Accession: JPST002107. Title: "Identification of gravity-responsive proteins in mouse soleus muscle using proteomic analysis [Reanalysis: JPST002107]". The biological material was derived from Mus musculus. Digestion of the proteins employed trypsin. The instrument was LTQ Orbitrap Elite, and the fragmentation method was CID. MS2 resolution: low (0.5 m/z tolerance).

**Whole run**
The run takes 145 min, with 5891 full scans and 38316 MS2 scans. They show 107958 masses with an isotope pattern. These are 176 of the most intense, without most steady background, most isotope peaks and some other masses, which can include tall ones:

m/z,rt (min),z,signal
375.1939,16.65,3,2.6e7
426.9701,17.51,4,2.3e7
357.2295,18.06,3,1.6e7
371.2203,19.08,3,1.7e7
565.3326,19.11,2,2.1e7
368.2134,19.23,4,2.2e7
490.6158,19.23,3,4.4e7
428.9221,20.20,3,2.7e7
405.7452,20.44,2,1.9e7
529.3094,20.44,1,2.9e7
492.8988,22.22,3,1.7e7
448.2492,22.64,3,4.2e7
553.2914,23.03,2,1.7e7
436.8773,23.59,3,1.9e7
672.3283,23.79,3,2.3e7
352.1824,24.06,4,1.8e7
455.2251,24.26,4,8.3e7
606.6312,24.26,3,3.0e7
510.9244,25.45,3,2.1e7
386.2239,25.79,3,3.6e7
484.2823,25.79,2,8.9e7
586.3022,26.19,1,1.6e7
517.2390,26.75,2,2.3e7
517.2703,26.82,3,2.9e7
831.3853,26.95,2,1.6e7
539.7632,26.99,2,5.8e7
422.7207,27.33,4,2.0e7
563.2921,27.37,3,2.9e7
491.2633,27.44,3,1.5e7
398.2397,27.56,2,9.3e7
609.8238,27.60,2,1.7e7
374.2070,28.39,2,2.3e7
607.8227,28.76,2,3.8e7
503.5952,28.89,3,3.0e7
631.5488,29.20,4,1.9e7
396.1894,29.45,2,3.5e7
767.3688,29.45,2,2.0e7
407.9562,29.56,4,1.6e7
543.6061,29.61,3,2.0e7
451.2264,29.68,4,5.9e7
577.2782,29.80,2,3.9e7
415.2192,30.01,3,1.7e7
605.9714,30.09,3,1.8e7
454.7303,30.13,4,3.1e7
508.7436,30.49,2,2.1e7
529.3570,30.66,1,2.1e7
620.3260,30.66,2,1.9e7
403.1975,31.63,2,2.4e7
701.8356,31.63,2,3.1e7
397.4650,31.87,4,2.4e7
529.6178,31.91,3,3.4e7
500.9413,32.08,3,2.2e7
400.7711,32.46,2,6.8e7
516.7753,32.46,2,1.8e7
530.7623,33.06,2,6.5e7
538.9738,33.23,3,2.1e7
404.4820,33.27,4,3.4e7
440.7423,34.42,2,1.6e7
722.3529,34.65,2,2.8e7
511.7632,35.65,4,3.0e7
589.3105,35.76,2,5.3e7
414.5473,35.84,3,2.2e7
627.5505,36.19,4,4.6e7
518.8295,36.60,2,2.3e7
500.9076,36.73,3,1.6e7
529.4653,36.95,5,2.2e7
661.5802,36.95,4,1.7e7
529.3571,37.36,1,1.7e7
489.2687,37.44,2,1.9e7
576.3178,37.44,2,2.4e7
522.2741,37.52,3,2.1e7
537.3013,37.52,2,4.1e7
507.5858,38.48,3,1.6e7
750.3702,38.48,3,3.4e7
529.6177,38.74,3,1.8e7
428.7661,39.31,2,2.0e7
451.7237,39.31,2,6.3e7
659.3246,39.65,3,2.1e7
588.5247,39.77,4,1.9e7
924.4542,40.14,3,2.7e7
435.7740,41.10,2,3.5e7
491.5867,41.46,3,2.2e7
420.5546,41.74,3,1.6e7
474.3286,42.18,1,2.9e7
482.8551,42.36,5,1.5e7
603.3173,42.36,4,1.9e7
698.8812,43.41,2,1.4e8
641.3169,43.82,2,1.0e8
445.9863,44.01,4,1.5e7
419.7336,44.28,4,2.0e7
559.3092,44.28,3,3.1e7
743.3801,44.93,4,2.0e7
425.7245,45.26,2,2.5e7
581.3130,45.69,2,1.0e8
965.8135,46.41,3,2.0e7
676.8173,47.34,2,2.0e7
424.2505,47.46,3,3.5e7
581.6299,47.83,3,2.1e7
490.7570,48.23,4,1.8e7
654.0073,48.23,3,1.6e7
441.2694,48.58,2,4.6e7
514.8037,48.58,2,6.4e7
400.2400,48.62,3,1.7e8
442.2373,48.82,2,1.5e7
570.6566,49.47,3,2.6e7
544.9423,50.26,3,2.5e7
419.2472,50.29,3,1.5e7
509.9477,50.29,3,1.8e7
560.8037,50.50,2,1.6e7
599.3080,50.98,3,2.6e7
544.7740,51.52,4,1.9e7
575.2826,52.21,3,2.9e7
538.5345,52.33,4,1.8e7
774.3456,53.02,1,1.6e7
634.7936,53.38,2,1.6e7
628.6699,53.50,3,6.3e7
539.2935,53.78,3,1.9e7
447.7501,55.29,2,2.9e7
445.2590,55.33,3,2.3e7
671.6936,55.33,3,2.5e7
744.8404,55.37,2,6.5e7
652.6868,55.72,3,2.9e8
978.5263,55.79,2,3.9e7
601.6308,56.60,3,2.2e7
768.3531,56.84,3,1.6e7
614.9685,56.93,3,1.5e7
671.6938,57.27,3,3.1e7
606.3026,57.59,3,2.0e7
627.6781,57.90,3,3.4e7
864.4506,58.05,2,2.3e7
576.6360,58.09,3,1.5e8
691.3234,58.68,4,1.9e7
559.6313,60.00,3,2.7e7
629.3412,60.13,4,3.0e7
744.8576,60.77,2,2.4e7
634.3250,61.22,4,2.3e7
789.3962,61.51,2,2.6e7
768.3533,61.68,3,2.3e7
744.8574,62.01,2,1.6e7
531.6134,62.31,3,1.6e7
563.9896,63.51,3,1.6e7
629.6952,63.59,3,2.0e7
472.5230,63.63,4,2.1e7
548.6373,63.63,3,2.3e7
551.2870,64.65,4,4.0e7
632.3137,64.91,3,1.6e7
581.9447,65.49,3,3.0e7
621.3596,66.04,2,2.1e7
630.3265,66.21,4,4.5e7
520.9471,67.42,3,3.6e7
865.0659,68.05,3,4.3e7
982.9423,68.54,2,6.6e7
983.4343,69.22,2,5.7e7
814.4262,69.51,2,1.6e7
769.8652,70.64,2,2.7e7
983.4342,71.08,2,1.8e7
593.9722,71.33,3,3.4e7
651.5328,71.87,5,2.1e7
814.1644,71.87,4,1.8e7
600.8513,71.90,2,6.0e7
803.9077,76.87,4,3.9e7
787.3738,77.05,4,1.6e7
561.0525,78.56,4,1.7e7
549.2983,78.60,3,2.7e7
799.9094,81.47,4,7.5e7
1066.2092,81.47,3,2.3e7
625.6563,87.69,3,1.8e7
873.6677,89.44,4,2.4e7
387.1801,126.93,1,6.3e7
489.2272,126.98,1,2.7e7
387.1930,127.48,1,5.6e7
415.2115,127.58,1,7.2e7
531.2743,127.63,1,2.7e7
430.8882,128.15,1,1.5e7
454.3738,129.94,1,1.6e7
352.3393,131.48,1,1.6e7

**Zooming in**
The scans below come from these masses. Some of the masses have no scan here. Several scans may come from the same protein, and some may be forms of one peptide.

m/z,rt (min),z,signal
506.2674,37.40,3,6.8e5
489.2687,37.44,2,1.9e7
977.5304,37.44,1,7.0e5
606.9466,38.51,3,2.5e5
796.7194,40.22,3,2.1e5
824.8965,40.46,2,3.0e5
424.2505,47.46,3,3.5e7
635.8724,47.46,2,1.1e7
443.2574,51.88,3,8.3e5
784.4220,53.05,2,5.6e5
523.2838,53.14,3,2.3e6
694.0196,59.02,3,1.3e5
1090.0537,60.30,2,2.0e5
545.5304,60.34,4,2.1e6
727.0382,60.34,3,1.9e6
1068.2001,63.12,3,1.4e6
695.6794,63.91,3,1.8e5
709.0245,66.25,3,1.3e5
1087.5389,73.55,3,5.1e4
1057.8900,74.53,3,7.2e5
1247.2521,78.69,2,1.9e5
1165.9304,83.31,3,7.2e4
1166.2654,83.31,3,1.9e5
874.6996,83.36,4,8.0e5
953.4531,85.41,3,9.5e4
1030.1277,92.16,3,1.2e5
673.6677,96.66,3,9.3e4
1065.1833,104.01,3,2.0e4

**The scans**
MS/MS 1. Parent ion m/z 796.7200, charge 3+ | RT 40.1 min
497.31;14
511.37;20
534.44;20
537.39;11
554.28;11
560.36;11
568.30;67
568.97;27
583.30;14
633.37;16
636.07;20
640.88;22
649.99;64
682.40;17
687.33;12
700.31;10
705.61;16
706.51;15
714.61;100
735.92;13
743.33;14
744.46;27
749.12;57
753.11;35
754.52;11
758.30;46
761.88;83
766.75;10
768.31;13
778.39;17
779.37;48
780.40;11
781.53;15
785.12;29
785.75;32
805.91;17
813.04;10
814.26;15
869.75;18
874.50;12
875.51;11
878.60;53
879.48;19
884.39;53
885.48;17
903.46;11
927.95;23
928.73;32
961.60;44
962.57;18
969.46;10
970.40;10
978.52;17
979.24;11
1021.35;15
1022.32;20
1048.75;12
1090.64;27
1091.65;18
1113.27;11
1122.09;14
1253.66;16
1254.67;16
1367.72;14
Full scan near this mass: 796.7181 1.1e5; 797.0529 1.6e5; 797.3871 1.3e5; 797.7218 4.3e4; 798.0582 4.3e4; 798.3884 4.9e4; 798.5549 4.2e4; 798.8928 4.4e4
Fragment matches: 511.37 = b9^2+, 534.44 = y5, 568.30 = b10^2+, 583.30 = b5, 633.37 = y6, 649.99 = b11^2+, 682.40 = b6, 705.61 = b12-H2O^2+ or b19^3+, 714.61 = b12^2+, 749.12 = b13-H2O^2+, 753.11 = y13^2+, 758.30 = b13^2+, 874.50 = y8, 878.60 = b15^2+, 884.39 = b8, 885.48 = b8 isotope, 903.46 = y16^2+, 927.95 = b16^2+, 961.60 = y9, 962.57 = y9 isotope, 978.52 = b17^2+, 1022.32 = b18^2+, 1090.64 = y10, 1091.65 = y10 isotope, 1253.66 = y11, 1254.67 = y11 isotope, 1367.72 = y12
Proposed peptides:
1. RAPEEVSDHNYESIQVTSAQK (confident, 99%)
Protein: Delta(3,5)-Delta(2,4)-dienoyl-CoA isomerase, mitochondrial (Ech1, O35459)

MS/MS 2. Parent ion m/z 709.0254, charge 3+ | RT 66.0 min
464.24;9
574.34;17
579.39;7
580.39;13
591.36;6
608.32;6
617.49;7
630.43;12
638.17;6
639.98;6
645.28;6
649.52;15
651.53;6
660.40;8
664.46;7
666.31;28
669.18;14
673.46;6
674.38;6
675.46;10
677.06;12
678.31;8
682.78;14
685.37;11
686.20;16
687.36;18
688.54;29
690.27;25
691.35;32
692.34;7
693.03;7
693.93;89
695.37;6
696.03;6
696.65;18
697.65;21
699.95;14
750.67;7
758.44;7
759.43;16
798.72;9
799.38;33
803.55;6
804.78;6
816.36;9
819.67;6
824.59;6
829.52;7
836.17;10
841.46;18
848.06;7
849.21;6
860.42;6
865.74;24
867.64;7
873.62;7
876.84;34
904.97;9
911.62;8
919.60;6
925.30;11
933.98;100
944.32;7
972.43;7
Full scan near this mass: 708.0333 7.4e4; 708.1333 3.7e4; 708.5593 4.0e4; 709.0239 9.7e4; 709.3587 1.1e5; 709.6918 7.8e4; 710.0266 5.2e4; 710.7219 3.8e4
Fragment matches: 574.34 = y4, 608.32 = b5, 630.43 = y10^2+, 685.37 = y5-H2O, 759.43 = y12^2+, 816.36 = y6, 876.84 = y14^2+
Proposed peptides:
1. MKNAYEESLDQLETLK(cam)R (doubtful, 35%)
Protein: Myosin-2 (Myh2, G3UW82), if the peptide is right

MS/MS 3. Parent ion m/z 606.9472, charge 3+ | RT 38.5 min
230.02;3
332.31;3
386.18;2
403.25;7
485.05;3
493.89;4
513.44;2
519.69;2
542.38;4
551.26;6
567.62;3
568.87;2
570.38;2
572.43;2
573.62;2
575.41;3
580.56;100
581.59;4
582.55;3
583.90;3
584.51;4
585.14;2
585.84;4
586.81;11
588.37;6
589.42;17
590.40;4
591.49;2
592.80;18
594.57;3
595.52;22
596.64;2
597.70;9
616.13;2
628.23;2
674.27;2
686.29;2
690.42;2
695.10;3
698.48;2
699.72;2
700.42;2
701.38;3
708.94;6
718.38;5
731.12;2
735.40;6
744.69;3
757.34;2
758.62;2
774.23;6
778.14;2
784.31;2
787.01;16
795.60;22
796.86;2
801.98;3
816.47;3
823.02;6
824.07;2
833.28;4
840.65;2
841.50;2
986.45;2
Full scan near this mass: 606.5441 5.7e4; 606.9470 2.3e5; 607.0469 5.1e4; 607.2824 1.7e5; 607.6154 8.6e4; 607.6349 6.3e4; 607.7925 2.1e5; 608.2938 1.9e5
Fragment matches: 230.02 = b2, 332.31 = y2, 403.25 = y3, 493.89 = b9^2+, 551.26 = b10^2+, 589.42 = y4, 590.40 = y4 isotope, 701.38 = y5-NH3, 708.94 = b12^2+, 718.38 = y5, 795.60 = y13^2+, 823.02 = b14^2+, 833.28 = y6, 986.45 = b9
Proposed peptides:
1. TQSKPEDEADEWAR(cit)R (fairly confident, 90%)
Protein: LIM domain-binding protein 3 (Ldb3, Q9JKS4)

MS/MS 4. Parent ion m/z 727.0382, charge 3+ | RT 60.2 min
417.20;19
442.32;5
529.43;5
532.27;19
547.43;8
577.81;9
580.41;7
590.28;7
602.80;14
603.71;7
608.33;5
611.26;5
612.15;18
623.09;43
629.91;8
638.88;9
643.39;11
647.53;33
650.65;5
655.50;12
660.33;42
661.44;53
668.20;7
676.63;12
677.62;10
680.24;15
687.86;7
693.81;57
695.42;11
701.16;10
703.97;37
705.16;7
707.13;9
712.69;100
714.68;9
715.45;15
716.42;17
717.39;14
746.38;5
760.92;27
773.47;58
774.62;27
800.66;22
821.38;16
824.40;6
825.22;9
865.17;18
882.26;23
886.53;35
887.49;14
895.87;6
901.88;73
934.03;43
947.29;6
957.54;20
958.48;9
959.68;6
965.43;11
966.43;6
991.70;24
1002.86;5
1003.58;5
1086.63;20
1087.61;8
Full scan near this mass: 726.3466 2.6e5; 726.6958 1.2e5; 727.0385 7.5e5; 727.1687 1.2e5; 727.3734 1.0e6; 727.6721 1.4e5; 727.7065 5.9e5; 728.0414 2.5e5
Fragment matches: 417.20 = y3, 532.27 = y4, 547.43 = b10^2+, 602.80 = b11-H2O^2+, 608.33 = y10^2+, 623.09 = y16^3+, 647.53 = b12^2+, 660.33 = y5, 661.44 = y17^3+, 693.81 = y18^3+, 703.97 = b13^2+, 773.47 = y6, 774.62 = y6 isotope, 800.66 = y14^2+, 821.38 = b7, 824.40 = b15^2+, 865.17 = y15^2+, 882.26 = b16^2+, 886.53 = y7, 887.49 = y7 isotope, 957.54 = y8, 958.48 = y8 isotope, 965.43 = b9, 966.43 = b9 isotope, 1086.63 = y9, 1087.61 = y9 isotope
Proposed peptides:
1. TPDHEIQGSKEALIQDLER (confident, 99%)
Protein: Myotilin (Myot, Q9JIF9)

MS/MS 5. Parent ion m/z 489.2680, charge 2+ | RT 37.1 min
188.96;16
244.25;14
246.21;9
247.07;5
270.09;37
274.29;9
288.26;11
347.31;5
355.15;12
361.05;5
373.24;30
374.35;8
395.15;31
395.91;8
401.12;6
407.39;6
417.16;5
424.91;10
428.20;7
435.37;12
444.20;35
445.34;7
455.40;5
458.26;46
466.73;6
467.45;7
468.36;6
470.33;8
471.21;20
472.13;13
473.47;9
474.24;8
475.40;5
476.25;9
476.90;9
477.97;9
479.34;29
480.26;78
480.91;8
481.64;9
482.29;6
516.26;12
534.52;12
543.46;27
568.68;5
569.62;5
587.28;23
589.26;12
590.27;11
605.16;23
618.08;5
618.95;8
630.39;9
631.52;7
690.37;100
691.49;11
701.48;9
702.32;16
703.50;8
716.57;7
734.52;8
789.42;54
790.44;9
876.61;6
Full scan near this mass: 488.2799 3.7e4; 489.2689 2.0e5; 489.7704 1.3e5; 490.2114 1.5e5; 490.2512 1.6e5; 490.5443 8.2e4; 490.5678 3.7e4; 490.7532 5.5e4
Fragment matches: 188.96 = b2, 244.25 = y2, 270.09 = b3-H2O, 288.26 = b3, 355.15 = y3-H2O, 373.24 = y3, 374.35 = y3 isotope, 395.15 = y7^2+, 417.16 = b4-H2O, 435.37 = b4, 444.20 = y4, 445.34 = y4 isotope, 480.26 = precursor-H2O^2+, 516.26 = b5-H2O, 534.52 = b5, 543.46 = y5, 587.28 = b6-H2O, 690.37 = y6, 691.49 = y6 isotope, 716.57 = b7-H2O, 734.52 = b7, 789.42 = y7, 790.44 = y7 isotope, 876.61 = y8
Proposed peptides:
1. TSVFVAEPK (confident, 99%)
Protein: Myosin-2 (Myh2, G3UW82) (or a close relative)

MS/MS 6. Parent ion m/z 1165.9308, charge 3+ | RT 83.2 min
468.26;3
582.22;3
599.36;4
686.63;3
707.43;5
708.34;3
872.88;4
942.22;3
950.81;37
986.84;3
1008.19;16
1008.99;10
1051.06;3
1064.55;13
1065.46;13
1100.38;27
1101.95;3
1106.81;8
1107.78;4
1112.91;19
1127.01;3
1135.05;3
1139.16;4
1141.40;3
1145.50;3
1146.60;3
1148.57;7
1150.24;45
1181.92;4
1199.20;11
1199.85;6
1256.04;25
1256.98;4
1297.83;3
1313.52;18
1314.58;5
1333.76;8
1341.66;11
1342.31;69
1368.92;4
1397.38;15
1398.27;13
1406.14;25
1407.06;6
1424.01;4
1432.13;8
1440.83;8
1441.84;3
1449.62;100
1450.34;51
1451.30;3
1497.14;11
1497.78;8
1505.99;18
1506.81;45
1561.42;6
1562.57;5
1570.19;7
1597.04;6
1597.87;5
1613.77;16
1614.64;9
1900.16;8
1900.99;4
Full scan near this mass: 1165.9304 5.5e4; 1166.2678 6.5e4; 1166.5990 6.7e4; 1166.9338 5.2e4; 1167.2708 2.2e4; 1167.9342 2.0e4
Fragment matches: 468.26 = b5-H2O, 599.36 = b6, 707.43 = y12^2+, 950.81 = y17^2+, 1008.19 = y18^2+, 1064.55 = y19^2+, 1100.38 = y20^2+, 1112.91 = y31-H2O^3+ or y31-NH3^3+, 1199.20 = y22^2+, 1256.04 = y23^2+, 1297.83 = b13, 1313.52 = y24^2+, 1333.76 = b26^2+, 1341.66 = y25^2+, 1406.14 = y26^2+, 1449.62 = y27^2+, 1497.78 = b29^2+, 1505.99 = y28^2+, 1613.77 = y30^2+, 1900.16 = y17, 1900.99 = y17 isotope
Proposed peptides:
1. AAQSQLSQGDLVVAIDGVNTDTMTHLEAQNKIK (confident, 99%)
Protein: LIM domain-binding protein 3 (Ldb3, Q9JKS4)

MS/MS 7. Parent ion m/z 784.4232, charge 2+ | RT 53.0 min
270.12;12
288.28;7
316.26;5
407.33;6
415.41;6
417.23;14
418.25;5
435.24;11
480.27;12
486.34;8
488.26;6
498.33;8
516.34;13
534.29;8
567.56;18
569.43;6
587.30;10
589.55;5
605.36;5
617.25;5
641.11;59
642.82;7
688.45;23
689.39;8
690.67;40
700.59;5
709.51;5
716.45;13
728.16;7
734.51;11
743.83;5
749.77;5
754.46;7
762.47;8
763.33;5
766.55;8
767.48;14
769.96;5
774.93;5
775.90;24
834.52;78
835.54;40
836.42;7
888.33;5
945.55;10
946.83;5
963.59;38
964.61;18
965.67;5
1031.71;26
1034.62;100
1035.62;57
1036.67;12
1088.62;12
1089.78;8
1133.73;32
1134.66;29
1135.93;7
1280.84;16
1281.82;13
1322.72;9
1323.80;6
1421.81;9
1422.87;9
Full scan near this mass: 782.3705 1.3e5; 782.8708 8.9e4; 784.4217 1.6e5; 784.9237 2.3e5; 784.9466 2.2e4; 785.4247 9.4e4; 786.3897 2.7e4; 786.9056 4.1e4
Compared with scan 5, the neutral mass is about 590.31 Da heavier. Recurring here: scan 5's b3, b4, b5 and b7. Shifted by that mass: scan 5's y2 to 834.52 (y7 here), y3 to 963.59 (y8 here), y4 to 1034.62 (y9 here), y5 to 1133.73 (y10 here), y6 to 1280.84 (y11 here).
Fragment matches: 270.12 = b3-H2O, 288.28 = b3, 407.33 = a4, 417.23 = b4-H2O, 418.25 = b4-H2O isotope, 435.24 = b4, 480.27 = y4, 516.34 = b5-H2O, 534.29 = b5, 567.56 = y10^2+, 587.30 = b6-H2O, 605.36 = b6, 641.11 = y11^2+, 690.67 = y12^2+, 716.45 = b7-H2O, 734.51 = b7, 834.52 = y7, 835.54 = y7 isotope, 945.55 = y8-H2O, 963.59 = y8, 964.61 = y8 isotope, 1034.62 = y9, 1035.62 = y9 isotope, 1088.62 = b10, 1089.78 = b10 isotope, 1133.73 = y10, 1280.84 = y11, 1281.82 = y11 isotope, 1322.72 = b12, 1323.80 = b12 isotope, 1421.81 = b13, 1422.87 = b13 isotope
Proposed peptides:
1. TSVFVAEPKESFVK (confident, 99%)
Protein: Myosin-2 (Myh2, G3UW82)

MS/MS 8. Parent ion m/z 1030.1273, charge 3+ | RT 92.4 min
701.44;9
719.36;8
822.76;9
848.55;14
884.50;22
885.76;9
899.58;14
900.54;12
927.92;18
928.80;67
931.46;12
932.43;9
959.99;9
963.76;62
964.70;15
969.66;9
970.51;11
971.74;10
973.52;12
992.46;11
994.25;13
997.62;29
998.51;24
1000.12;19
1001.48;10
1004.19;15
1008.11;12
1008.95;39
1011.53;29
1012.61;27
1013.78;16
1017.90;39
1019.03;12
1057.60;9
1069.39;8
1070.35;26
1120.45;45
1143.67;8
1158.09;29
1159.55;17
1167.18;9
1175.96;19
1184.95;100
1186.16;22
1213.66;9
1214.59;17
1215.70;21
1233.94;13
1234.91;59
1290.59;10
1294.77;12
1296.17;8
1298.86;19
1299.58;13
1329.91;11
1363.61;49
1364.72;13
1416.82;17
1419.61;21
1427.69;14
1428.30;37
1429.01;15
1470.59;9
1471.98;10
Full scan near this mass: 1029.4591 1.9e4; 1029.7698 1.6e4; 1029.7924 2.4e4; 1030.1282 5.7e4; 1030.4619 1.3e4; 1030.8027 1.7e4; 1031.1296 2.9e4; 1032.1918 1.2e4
Fragment matches: no ion series assigned
Proposed peptides: none found

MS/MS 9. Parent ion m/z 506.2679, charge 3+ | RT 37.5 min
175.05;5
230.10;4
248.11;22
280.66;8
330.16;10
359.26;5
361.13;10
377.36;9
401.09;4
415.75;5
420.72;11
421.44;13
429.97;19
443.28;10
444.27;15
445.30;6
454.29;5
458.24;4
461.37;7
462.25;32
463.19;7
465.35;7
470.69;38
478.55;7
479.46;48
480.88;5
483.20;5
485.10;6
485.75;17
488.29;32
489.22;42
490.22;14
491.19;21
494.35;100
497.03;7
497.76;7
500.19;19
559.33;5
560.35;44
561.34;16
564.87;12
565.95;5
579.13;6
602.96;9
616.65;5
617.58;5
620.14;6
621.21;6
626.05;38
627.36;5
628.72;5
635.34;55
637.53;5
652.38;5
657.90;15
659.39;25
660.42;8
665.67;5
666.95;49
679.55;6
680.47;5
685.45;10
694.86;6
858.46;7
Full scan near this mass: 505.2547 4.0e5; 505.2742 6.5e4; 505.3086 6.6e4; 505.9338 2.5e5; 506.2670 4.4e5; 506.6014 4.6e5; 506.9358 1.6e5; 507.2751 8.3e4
Fragment matches: 175.05 = y1, 330.16 = y5^2+, 361.13 = y2, 420.72 = b8-H2O^2+, 429.97 = b8^2+, 443.28 = a5, 454.29 = b5-NH3, 479.46 = b9^2+, 489.22 = y3, 490.22 = y3 isotope, 559.33 = y9^2+, 560.35 = y4, 561.34 = y4 isotope, 657.90 = y11-H2O^2+, 659.39 = y5, 660.42 = y5 isotope, 666.95 = y11^2+, 858.46 = b8
Proposed peptides:
1. ALSKANSE(cam)VAQWR (tentative, 40%)
2. ALSK(cam)ANSEVAQWR (doubtful, 25%)
3. (cam)-ALSKANSEVAQWR (doubtful, 10%)
Protein: Myosin-2 (Myh2, G3UW82) (or a close relative), if the peptide is right

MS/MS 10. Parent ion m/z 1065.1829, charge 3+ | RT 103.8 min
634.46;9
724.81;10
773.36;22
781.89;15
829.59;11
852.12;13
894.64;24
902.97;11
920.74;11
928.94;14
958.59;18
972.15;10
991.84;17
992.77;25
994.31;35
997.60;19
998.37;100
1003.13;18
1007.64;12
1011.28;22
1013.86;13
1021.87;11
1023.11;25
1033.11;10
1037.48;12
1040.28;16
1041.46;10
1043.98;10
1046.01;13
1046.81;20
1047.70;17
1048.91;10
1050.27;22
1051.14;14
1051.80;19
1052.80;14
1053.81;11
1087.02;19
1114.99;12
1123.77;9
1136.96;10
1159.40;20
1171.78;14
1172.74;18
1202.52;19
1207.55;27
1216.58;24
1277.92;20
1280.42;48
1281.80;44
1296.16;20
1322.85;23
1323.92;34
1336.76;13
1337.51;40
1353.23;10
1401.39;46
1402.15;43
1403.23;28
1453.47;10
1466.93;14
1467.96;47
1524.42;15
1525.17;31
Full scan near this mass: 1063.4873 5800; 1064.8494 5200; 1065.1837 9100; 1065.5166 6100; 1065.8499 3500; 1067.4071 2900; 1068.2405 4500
Fragment matches: 634.46 = y5, 829.59 = b14^2+, 902.97 = y17^2+, 958.59 = b16^2+ or y18-H2O^2+, 994.31 = b17^2+, 1011.28 = y19^2+, 1136.96 = b21^2+, 1280.42 = b24^2+, 1336.76 = b25^2+, 1401.39 = b26^2+, 1466.93 = b27^2+
Proposed peptides:
1. SDLSRELEEISERLEEAGGATSAQIEMNK selected as M+1 (leaning, 80%)
Protein: Myosin-2 (Myh2, G3UW82) (or a close relative), if the peptide is right

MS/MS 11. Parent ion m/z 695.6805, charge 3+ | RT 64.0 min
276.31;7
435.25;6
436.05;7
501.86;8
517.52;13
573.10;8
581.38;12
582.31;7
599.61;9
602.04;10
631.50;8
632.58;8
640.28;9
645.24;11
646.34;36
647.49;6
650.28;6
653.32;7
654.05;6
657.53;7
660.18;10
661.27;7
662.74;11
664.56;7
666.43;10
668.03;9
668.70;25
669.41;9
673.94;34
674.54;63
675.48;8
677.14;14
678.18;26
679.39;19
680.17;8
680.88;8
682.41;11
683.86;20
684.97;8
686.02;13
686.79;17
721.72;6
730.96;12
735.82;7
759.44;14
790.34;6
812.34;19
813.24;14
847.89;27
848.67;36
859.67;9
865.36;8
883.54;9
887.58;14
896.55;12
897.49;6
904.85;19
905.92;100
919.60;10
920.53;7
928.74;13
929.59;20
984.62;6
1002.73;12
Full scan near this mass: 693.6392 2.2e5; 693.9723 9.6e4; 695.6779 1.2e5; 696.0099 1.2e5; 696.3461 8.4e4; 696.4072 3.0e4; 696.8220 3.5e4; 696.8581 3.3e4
Fragment matches: 276.31 = b2, 501.86 = y8^2+, 517.52 = y4, 602.04 = y10^2+, 646.34 = y5, 647.49 = y5 isotope, 657.53 = y11-H2O^2+, 666.43 = y11^2+, 730.96 = y12^2+, 759.44 = y6, 812.34 = y13^2+, 847.89 = y14^2+, 865.36 = b7-H2O, 887.58 = y7, 905.92 = y15^2+, 984.62 = y8-H2O, 1002.73 = y8
Proposed peptides:
1. M(ox)KN(deam)AYEESLDQLETLKR (leaning, 65%)
2. M(ox)KNAYEESLDQLETLKR selected as M+1 (doubtful, 30%)
Protein: Myosin-2 (Myh2, G3UW82)

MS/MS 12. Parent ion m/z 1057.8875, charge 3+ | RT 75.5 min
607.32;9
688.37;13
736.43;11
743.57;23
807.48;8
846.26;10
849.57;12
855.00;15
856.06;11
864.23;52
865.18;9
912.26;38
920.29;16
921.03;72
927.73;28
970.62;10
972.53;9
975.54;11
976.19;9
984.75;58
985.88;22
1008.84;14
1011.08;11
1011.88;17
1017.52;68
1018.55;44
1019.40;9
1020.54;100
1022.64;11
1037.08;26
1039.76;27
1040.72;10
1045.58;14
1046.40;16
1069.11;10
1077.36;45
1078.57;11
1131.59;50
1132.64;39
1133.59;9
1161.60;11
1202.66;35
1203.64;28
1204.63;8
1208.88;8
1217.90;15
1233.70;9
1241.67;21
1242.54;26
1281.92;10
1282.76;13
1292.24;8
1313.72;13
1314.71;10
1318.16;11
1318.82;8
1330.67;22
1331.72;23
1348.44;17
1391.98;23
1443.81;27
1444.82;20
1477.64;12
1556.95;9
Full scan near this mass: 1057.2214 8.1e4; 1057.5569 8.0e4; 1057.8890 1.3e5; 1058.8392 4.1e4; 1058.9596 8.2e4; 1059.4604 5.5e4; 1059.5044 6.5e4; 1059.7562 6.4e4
Fragment matches: 607.32 = y6, 736.43 = y7, 743.57 = y14^2+, 849.57 = y8, 864.23 = y16^2+, 1281.92 = b23^2+
Proposed peptides:
1. EQQPGKMQGTLEDQIIQANPLLEAFGNAK selected as M+3 (doubtful, 25%)
Protein: a variant or close relative of Myosin-2 (Myh2, G3UW82), if the peptide is right

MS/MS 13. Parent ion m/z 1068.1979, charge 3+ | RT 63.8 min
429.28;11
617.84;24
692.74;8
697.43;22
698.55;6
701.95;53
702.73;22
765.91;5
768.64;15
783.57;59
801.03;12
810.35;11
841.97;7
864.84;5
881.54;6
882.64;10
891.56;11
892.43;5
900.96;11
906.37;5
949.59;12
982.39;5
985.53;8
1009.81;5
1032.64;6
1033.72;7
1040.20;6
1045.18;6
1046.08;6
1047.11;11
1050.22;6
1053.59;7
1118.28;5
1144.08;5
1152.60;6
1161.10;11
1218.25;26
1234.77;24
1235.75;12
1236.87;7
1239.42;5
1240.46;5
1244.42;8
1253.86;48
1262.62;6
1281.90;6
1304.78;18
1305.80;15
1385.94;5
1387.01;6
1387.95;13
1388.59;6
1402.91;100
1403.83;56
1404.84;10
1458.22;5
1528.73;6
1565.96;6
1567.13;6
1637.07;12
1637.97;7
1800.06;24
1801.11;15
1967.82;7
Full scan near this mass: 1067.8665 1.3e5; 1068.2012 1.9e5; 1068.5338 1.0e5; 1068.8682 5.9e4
Fragment matches: 429.28 = y4, 617.84 = y12^2+, 697.43 = y7, 698.55 = y7 isotope, 701.95 = y14^2+, 768.64 = y8, 881.54 = y9, 891.56 = b18-H2O^2+, 906.37 = y18^2+, 1009.81 = y10, 1161.10 = b23^2+, 1234.77 = y12, 1235.75 = y12 isotope, 1244.42 = b25-H2O^2+, 1281.90 = b26^2+, 1304.78 = b13, 1385.94 = y14-NH3, 1402.91 = y14, 1403.83 = y14 isotope, 1528.73 = b31^2+, 1637.07 = y16 or b17, 1800.06 = b18, 1801.11 = b18 isotope
Proposed peptides:
1. FSASSTVSSHITVSSSAYPAPQQLAGPNPGQK selected as M+1 (fairly confident, 85%)
Protein: Myotilin (Myot, Q9JIF9)

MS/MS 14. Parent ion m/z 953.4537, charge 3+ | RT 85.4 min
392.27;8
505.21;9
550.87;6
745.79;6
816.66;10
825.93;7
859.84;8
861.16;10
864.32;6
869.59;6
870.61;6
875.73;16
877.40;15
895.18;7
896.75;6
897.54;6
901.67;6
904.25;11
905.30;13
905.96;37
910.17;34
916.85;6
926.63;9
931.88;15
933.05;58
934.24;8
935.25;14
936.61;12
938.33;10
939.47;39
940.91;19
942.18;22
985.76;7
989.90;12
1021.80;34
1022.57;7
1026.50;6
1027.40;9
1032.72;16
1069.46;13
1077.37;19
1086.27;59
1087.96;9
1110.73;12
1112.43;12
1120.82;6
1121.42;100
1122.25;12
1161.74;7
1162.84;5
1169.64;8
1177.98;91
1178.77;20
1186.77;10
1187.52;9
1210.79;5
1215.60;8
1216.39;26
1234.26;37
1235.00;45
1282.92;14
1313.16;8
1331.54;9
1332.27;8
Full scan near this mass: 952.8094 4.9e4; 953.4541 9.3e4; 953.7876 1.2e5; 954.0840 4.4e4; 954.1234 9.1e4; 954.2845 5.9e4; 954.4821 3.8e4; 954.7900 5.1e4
Fragment matches: 550.87 = y9^2+, 816.66 = b7, 875.73 = y22^3+, 877.40 = y14^2+, 905.96 = y15^2+, 1021.80 = y17^2+, 1086.27 = y18^2+, 1121.42 = y19^2+, 1177.98 = y20^2+, 1235.00 = y21^2+
Proposed peptides:
1. SFRILAQMTGTEYMQ(deam)DPDEEALRR (doubtful, 35%)
Protein: LIM domain-binding protein 3 (Ldb3, Q9JKS4), if the peptide is right

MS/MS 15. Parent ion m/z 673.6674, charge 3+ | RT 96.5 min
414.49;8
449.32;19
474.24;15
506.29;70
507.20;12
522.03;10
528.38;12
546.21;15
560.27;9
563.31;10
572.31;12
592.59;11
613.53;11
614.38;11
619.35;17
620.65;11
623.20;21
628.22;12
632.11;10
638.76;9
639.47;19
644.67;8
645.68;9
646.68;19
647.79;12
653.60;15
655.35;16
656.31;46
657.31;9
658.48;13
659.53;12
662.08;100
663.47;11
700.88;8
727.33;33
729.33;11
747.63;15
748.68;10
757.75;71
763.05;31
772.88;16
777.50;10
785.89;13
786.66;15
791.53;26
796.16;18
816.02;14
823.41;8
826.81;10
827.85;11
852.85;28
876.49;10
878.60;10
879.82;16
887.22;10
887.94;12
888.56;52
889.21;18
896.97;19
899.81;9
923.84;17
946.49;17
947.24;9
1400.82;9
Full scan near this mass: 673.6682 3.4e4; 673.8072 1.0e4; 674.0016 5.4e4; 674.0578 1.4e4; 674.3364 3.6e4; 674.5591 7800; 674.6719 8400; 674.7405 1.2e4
Fragment matches: no ion series assigned
Proposed peptides: no peptide assigned

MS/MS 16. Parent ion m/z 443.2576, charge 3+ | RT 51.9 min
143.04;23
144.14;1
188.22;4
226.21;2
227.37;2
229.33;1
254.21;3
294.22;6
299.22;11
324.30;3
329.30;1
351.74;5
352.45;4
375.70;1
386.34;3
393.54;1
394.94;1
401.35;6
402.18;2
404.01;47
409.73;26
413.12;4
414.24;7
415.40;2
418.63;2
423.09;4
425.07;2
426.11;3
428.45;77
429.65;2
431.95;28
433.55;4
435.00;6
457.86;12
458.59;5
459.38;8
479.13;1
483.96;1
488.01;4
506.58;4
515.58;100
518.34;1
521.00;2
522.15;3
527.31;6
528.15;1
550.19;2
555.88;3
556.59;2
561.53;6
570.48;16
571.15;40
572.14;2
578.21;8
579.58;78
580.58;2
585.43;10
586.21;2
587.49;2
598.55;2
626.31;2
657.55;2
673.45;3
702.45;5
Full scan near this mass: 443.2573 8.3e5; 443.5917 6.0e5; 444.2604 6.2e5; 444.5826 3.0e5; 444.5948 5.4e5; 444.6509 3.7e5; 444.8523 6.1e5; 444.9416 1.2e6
Fragment matches: 143.04 = a1, 294.22 = y5^2+, 299.22 = b2, 351.74 = y6^2+, 386.34 = a3, 401.35 = y7^2+, 414.24 = b3, 415.40 = b3 isotope, 457.86 = y8^2+, 459.38 = y4, 515.58 = y9^2+, 527.31 = b4, 528.15 = b4 isotope, 555.88 = b9^2+, 570.48 = y10-H2O^2+ or y5-NH3, 579.58 = y10^2+, 587.49 = y5, 702.45 = y6
Proposed peptides:
1. (cam)-LQDLVDKLQAK (fairly confident, 85%)
Protein: Myosin-2 (Myh2, G3UW82) (or a close relative)

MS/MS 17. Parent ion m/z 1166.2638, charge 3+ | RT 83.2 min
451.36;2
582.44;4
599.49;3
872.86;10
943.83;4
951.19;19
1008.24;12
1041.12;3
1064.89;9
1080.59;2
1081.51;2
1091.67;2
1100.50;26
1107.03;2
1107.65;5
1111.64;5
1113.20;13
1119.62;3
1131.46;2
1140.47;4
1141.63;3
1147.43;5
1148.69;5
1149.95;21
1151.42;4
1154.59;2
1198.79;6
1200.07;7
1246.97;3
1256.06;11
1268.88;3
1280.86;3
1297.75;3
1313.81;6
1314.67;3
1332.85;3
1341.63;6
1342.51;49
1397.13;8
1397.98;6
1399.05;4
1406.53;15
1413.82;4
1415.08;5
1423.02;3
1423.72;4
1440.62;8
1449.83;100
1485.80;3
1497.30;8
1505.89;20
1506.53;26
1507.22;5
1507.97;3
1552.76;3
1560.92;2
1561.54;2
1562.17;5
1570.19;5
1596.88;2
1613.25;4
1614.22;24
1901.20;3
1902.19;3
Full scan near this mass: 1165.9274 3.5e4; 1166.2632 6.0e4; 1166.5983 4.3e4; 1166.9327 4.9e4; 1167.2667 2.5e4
Against scan 6, the neutral mass is about 1.00 Da heavier. The peaks in common include that scan's y18^2+, y19^2+, y20^2+, y23^2+, y24^2+, y26^2+, y27^2+ and y30^2+.
Fragment matches: 599.49 = b6, 872.86 = y15^2+, 951.19 = y17^2+, 1008.24 = y18^2+, 1064.89 = y19^2+, 1080.59 = y9, 1081.51 = b11-H2O, 1100.50 = y20^2+, 1149.95 = y21^2+ or b23-H2O^2+, 1198.79 = b12, 1256.06 = y23^2+, 1297.75 = b13, 1313.81 = y24^2+, 1342.51 = y25^2+, 1406.53 = y26^2+, 1413.82 = y12, 1449.83 = y27^2+, 1497.30 = y28-H2O^2+, 1506.53 = y28^2+, 1596.88 = b16, 1614.22 = y30^2+
Proposed peptides:
1. AAQSQLSQGDLVVAIDGVN(deam)TDTMTHLEAQNKIK (leaning, 80%)
2. AAQSQLSQGDLVVAIDGVNTDTMTHLEAQN(deam)KIK (doubtful, 10%)
Protein: LIM domain-binding protein 3 (Ldb3, Q9JKS4)

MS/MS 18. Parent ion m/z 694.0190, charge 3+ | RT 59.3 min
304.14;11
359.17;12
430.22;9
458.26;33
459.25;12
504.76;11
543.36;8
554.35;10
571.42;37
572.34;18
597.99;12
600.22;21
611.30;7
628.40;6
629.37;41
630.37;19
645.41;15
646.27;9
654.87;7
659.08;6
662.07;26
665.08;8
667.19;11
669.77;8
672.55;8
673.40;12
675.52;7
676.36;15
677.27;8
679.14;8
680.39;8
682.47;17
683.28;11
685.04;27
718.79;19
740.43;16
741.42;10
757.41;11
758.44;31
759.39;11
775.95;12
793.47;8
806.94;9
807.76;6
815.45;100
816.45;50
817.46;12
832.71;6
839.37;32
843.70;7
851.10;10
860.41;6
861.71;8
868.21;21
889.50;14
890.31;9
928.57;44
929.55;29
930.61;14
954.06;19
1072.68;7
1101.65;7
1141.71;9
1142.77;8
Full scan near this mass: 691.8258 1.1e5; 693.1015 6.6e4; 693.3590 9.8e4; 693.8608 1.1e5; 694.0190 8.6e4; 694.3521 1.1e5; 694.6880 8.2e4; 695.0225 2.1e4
Fragment matches: 504.76 = b9^2+, 597.99 = b11^2+, 628.40 = y5-NH3, 645.41 = y5, 646.27 = y5 isotope, 662.07 = b12^2+, 718.79 = b13^2+, 740.43 = y6-H2O, 741.42 = y6-H2O isotope, 758.44 = y6, 759.39 = y6 isotope, 775.95 = b14^2+, 793.47 = y14^2+, 832.71 = b15^2+, 851.10 = y15^2+, 889.50 = b16^2+, 1072.68 = y9
Proposed peptides:
1. (carb)-KHADTVAELGEQIDNLQR (tentative, 40%)
2. K(carb)HADTVAELGEQIDNLQR (tentative, 40%)
Protein: a variant or close relative of Myosin-2 (Myh2, G3UW82), if the peptide is right

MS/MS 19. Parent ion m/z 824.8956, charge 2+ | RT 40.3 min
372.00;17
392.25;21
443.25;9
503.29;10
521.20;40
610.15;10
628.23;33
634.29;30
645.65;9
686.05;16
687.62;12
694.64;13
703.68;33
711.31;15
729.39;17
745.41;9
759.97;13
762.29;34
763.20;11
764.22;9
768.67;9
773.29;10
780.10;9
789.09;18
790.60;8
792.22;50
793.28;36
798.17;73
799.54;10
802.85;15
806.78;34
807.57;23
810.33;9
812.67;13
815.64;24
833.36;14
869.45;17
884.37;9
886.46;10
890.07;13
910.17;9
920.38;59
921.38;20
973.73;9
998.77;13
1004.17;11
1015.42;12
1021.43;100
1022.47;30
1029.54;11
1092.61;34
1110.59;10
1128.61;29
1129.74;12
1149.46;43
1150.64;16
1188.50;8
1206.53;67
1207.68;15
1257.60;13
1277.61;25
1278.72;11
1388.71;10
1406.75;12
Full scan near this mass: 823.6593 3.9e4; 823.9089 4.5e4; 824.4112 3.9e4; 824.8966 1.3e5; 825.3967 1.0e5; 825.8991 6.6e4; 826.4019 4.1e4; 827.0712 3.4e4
Fragment matches: 372.00 = b3, 392.25 = y3, 443.25 = b4, 521.20 = y4, 610.15 = b7-H2O, 628.23 = b7, 634.29 = y5, 703.68 = y14^2+, 711.31 = b8-H2O, 729.39 = b8, 762.29 = y6, 763.20 = y6 isotope, 833.36 = y7, 869.45 = b10-H2O, 920.38 = y8, 921.38 = y8 isotope, 1015.42 = b11, 1021.43 = y9, 1022.47 = y9 isotope, 1092.61 = y10, 1110.59 = b12-H2O, 1128.61 = b12, 1129.74 = b12 isotope, 1149.46 = y11, 1150.64 = y11 isotope, 1188.50 = y12-H2O, 1206.53 = y12, 1207.68 = y12 isotope, 1257.60 = b13, 1277.61 = y13, 1278.72 = y13 isotope, 1406.75 = y14
Proposed peptides:
1. LEEAGGATSAQIEMNK (confident, 99%)
Protein: Myosin-2 (Myh2, G3UW82) (or a close relative)

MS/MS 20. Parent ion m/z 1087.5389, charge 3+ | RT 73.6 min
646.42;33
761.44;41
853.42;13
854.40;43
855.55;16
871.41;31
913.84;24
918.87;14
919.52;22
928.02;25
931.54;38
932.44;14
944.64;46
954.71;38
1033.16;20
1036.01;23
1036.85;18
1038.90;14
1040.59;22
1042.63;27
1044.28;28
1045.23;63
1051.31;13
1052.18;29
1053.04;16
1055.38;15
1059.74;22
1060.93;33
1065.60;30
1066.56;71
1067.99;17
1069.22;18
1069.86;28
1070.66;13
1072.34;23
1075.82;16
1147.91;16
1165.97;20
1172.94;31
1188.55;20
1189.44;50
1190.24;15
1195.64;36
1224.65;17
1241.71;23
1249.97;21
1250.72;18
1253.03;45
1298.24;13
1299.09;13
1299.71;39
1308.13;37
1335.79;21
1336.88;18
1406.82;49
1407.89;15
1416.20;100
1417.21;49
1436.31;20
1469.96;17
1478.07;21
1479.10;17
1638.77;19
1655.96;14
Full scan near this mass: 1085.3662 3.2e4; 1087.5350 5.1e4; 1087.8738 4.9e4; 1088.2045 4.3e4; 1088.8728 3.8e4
Fragment matches: 646.42 = y6, 761.44 = y7, 853.42 = b7-H2O, 854.40 = b7-NH3, 855.55 = b7-NH3 isotope, 871.41 = b7, 928.02 = b17^2+, 931.54 = y9, 932.44 = y9 isotope, 954.71 = b18-H2O^2+, 1036.01 = b19-H2O^2+, 1045.23 = b19^2+ or y29^3+, 1052.18 = y20-H2O^2+, 1059.74 = y10, 1060.93 = y20^2+, 1195.64 = y23^2+, 1241.71 = b23-H2O^2+ or b11, 1250.72 = b23^2+, 1308.13 = b24^2+, 1335.79 = y12, 1336.88 = y12 isotope, 1406.82 = y13, 1407.89 = y13 isotope, 1638.77 = b15-NH3
Proposed peptides:
1. QREEQAEPDGTEVADKAAYLQGLN(deam)SADLLK (fairly confident, 90%)
Protein: Myosin-2 (Myh2, G3UW82)

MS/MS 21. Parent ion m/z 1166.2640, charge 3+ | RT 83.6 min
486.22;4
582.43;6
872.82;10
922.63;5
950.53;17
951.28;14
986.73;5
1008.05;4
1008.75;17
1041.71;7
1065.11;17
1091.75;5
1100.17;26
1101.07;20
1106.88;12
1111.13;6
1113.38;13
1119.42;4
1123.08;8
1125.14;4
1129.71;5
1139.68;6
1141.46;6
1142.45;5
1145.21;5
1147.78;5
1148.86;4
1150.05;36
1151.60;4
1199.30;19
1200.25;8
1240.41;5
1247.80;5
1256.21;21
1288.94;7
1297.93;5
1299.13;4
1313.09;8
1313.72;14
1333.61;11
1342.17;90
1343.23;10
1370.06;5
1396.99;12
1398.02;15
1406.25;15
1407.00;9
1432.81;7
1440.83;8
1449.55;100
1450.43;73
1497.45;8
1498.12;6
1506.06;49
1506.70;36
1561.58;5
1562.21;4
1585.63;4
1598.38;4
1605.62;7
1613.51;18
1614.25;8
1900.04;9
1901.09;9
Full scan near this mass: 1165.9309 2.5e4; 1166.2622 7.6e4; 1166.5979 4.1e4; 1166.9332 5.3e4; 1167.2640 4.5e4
Fragment matches: 486.22 = b5, 582.43 = b6-NH3, 872.82 = y15^2+, 922.63 = y16^2+, 1008.75 = y18^2+, 1065.11 = y19^2+, 1150.05 = y21^2+, 1256.21 = y23^2+, 1313.72 = y11, 1333.61 = b26^2+, 1342.17 = y25^2+, 1398.02 = b27^2+ or y26-NH3^2+, 1406.25 = y26^2+, 1440.83 = y27-H2O^2+, 1449.55 = y27^2+, 1497.45 = y28-H2O^2+ or b29^2+, 1506.06 = y28^2+
Proposed peptides:
1. AAQSQLSQGDLVVAIDGVNTDTMTHLEAQN(deam)KIK (tentative, 50%)
2. AAQSQLSQGDLVVAIDGVNTDTMTHLEAQ(deam)NKIK (doubtful, 30%)
3. AAQSQLSQGDLVVAIDGVN(deam)TDTMTHLEAQNKIK (doubtful, 10%)
Protein: LIM domain-binding protein 3 (Ldb3, Q9JKS4)

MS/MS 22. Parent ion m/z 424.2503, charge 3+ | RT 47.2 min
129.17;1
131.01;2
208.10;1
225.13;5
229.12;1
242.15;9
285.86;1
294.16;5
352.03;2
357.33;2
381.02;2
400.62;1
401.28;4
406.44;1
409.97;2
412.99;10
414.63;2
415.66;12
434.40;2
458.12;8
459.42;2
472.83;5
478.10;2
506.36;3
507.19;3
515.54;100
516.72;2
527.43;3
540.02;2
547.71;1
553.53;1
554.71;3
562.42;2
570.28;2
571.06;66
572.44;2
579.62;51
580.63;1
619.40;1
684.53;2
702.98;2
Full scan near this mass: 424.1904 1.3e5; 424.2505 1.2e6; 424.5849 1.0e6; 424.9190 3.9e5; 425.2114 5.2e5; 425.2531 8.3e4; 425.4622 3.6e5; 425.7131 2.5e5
Against scan 16, this peptide measures about 57.02 Da lighter. Shared peaks include scan 16's y5^2+, y6^2+, y7^2+, y8^2+, y9^2+ and y10^2+. Shifted by that mass, divided by the ion's charge: that scan's b2 to 242.15, b9^2+ to 527.43.
Fragment matches: 225.13 = b2-NH3, 242.15 = b2, 294.16 = y5^2+, 352.03 = y6^2+, 401.28 = y7^2+, 458.12 = y8^2+, 506.36 = y9-H2O^2+, 515.54 = y9^2+, 527.43 = b9^2+, 579.62 = y10^2+
Proposed peptides:
1. LQDLVDKLQAK (confident, 99%)
Protein: Myosin-2 (Myh2, G3UW82) (or a close relative)

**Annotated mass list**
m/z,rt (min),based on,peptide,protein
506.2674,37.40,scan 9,ALSKANSE(cam)VAQWR (only a guess),"Myh2 (or a close relative), if the peptide is right"
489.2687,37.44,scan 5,TSVFVAEPK,Myh2 (or a close relative)
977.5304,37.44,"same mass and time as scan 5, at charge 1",TSVFVAEPK,Myh2 (or a close relative)
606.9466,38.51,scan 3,TQSKPEDEADEWAR(cit)R,Ldb3
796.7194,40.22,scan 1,RAPEEVSDHNYESIQVTSAQK,Ech1
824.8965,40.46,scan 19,LEEAGGATSAQIEMNK,Myh2 (or a close relative)
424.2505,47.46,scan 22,LQDLVDKLQAK,Myh2 (or a close relative)
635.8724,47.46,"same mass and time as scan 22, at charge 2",LQDLVDKLQAK,Myh2 (or a close relative)
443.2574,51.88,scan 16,(cam)-LQDLVDKLQAK,Myh2 (or a close relative)
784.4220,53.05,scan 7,TSVFVAEPKESFVK,Myh2
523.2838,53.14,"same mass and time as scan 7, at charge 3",TSVFVAEPKESFVK,Myh2
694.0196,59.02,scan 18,(carb)-KHADTVAELGEQIDNLQR (only a guess),"a variant or close relative of Myh2, if the peptide is right"
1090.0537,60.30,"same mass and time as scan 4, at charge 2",TPDHEIQGSKEALIQDLER,Myot
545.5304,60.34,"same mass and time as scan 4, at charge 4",TPDHEIQGSKEALIQDLER,Myot
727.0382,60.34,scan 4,TPDHEIQGSKEALIQDLER,Myot
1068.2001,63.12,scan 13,FSASSTVSSHITVSSSAYPAPQQLAGPNPGQK selected as M+1,Myot
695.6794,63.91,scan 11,M(ox)KN(deam)AYEESLDQLETLKR (uncertain),Myh2
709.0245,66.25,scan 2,MKNAYEESLDQLETLK(cam)R (only a guess),"Myh2, if the peptide is right"
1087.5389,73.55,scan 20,QREEQAEPDGTEVADKAAYLQGLN(deam)SADLLK,Myh2
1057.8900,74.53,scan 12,EQQPGKMQGTLEDQIIQANPLLEAFGNAK selected as M+3 (only a guess),"a variant or close relative of Myh2, if the peptide is right"
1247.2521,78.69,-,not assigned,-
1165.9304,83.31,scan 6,AAQSQLSQGDLVVAIDGVNTDTMTHLEAQNKIK,Ldb3
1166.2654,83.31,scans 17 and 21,AAQSQLSQGDLVVAIDGVN(deam)TDTMTHLEAQNKIK (site uncertain),Ldb3
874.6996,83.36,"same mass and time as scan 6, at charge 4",AAQSQLSQGDLVVAIDGVNTDTMTHLEAQNKIK,Ldb3
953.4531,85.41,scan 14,SFRILAQMTGTEYMQ(deam)DPDEEALRR (only a guess),"Ldb3, if the peptide is right"
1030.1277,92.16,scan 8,not assigned,-
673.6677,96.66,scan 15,not assigned,-
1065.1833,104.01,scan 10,SDLSRELEEISERLEEAGGATSAQIEMNK selected as M+1 (uncertain),"Myh2 (or a close relative), if the peptide is right"

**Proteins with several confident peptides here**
- Scans 3, 6, 17 and 21: 2 peptides of LIM domain-binding protein 3 (Ldb3, Q9JKS4). These scans cover residues 38-70 and 249-263 of its 723 residues. Scan 14 may belong here too.
- Scans 4 and 13: 2 peptides of Myotilin (Myot, Q9JIF9). These scans cover residues 52-83 and 144-162 of its 496 residues.
- Scans 5, 7, 11, 16, 19, 20 and 22: 6 peptides of Myosin-2 (Myh2, G3UW82). These scans cover residues 36-49, 371-400, 1157-1172, 1491-1507 and 1871-1881 of its 1942 residues. 3 of the peptides could also come from a close relative. Scans 2, 9, 10, 12 and 18 may belong here too.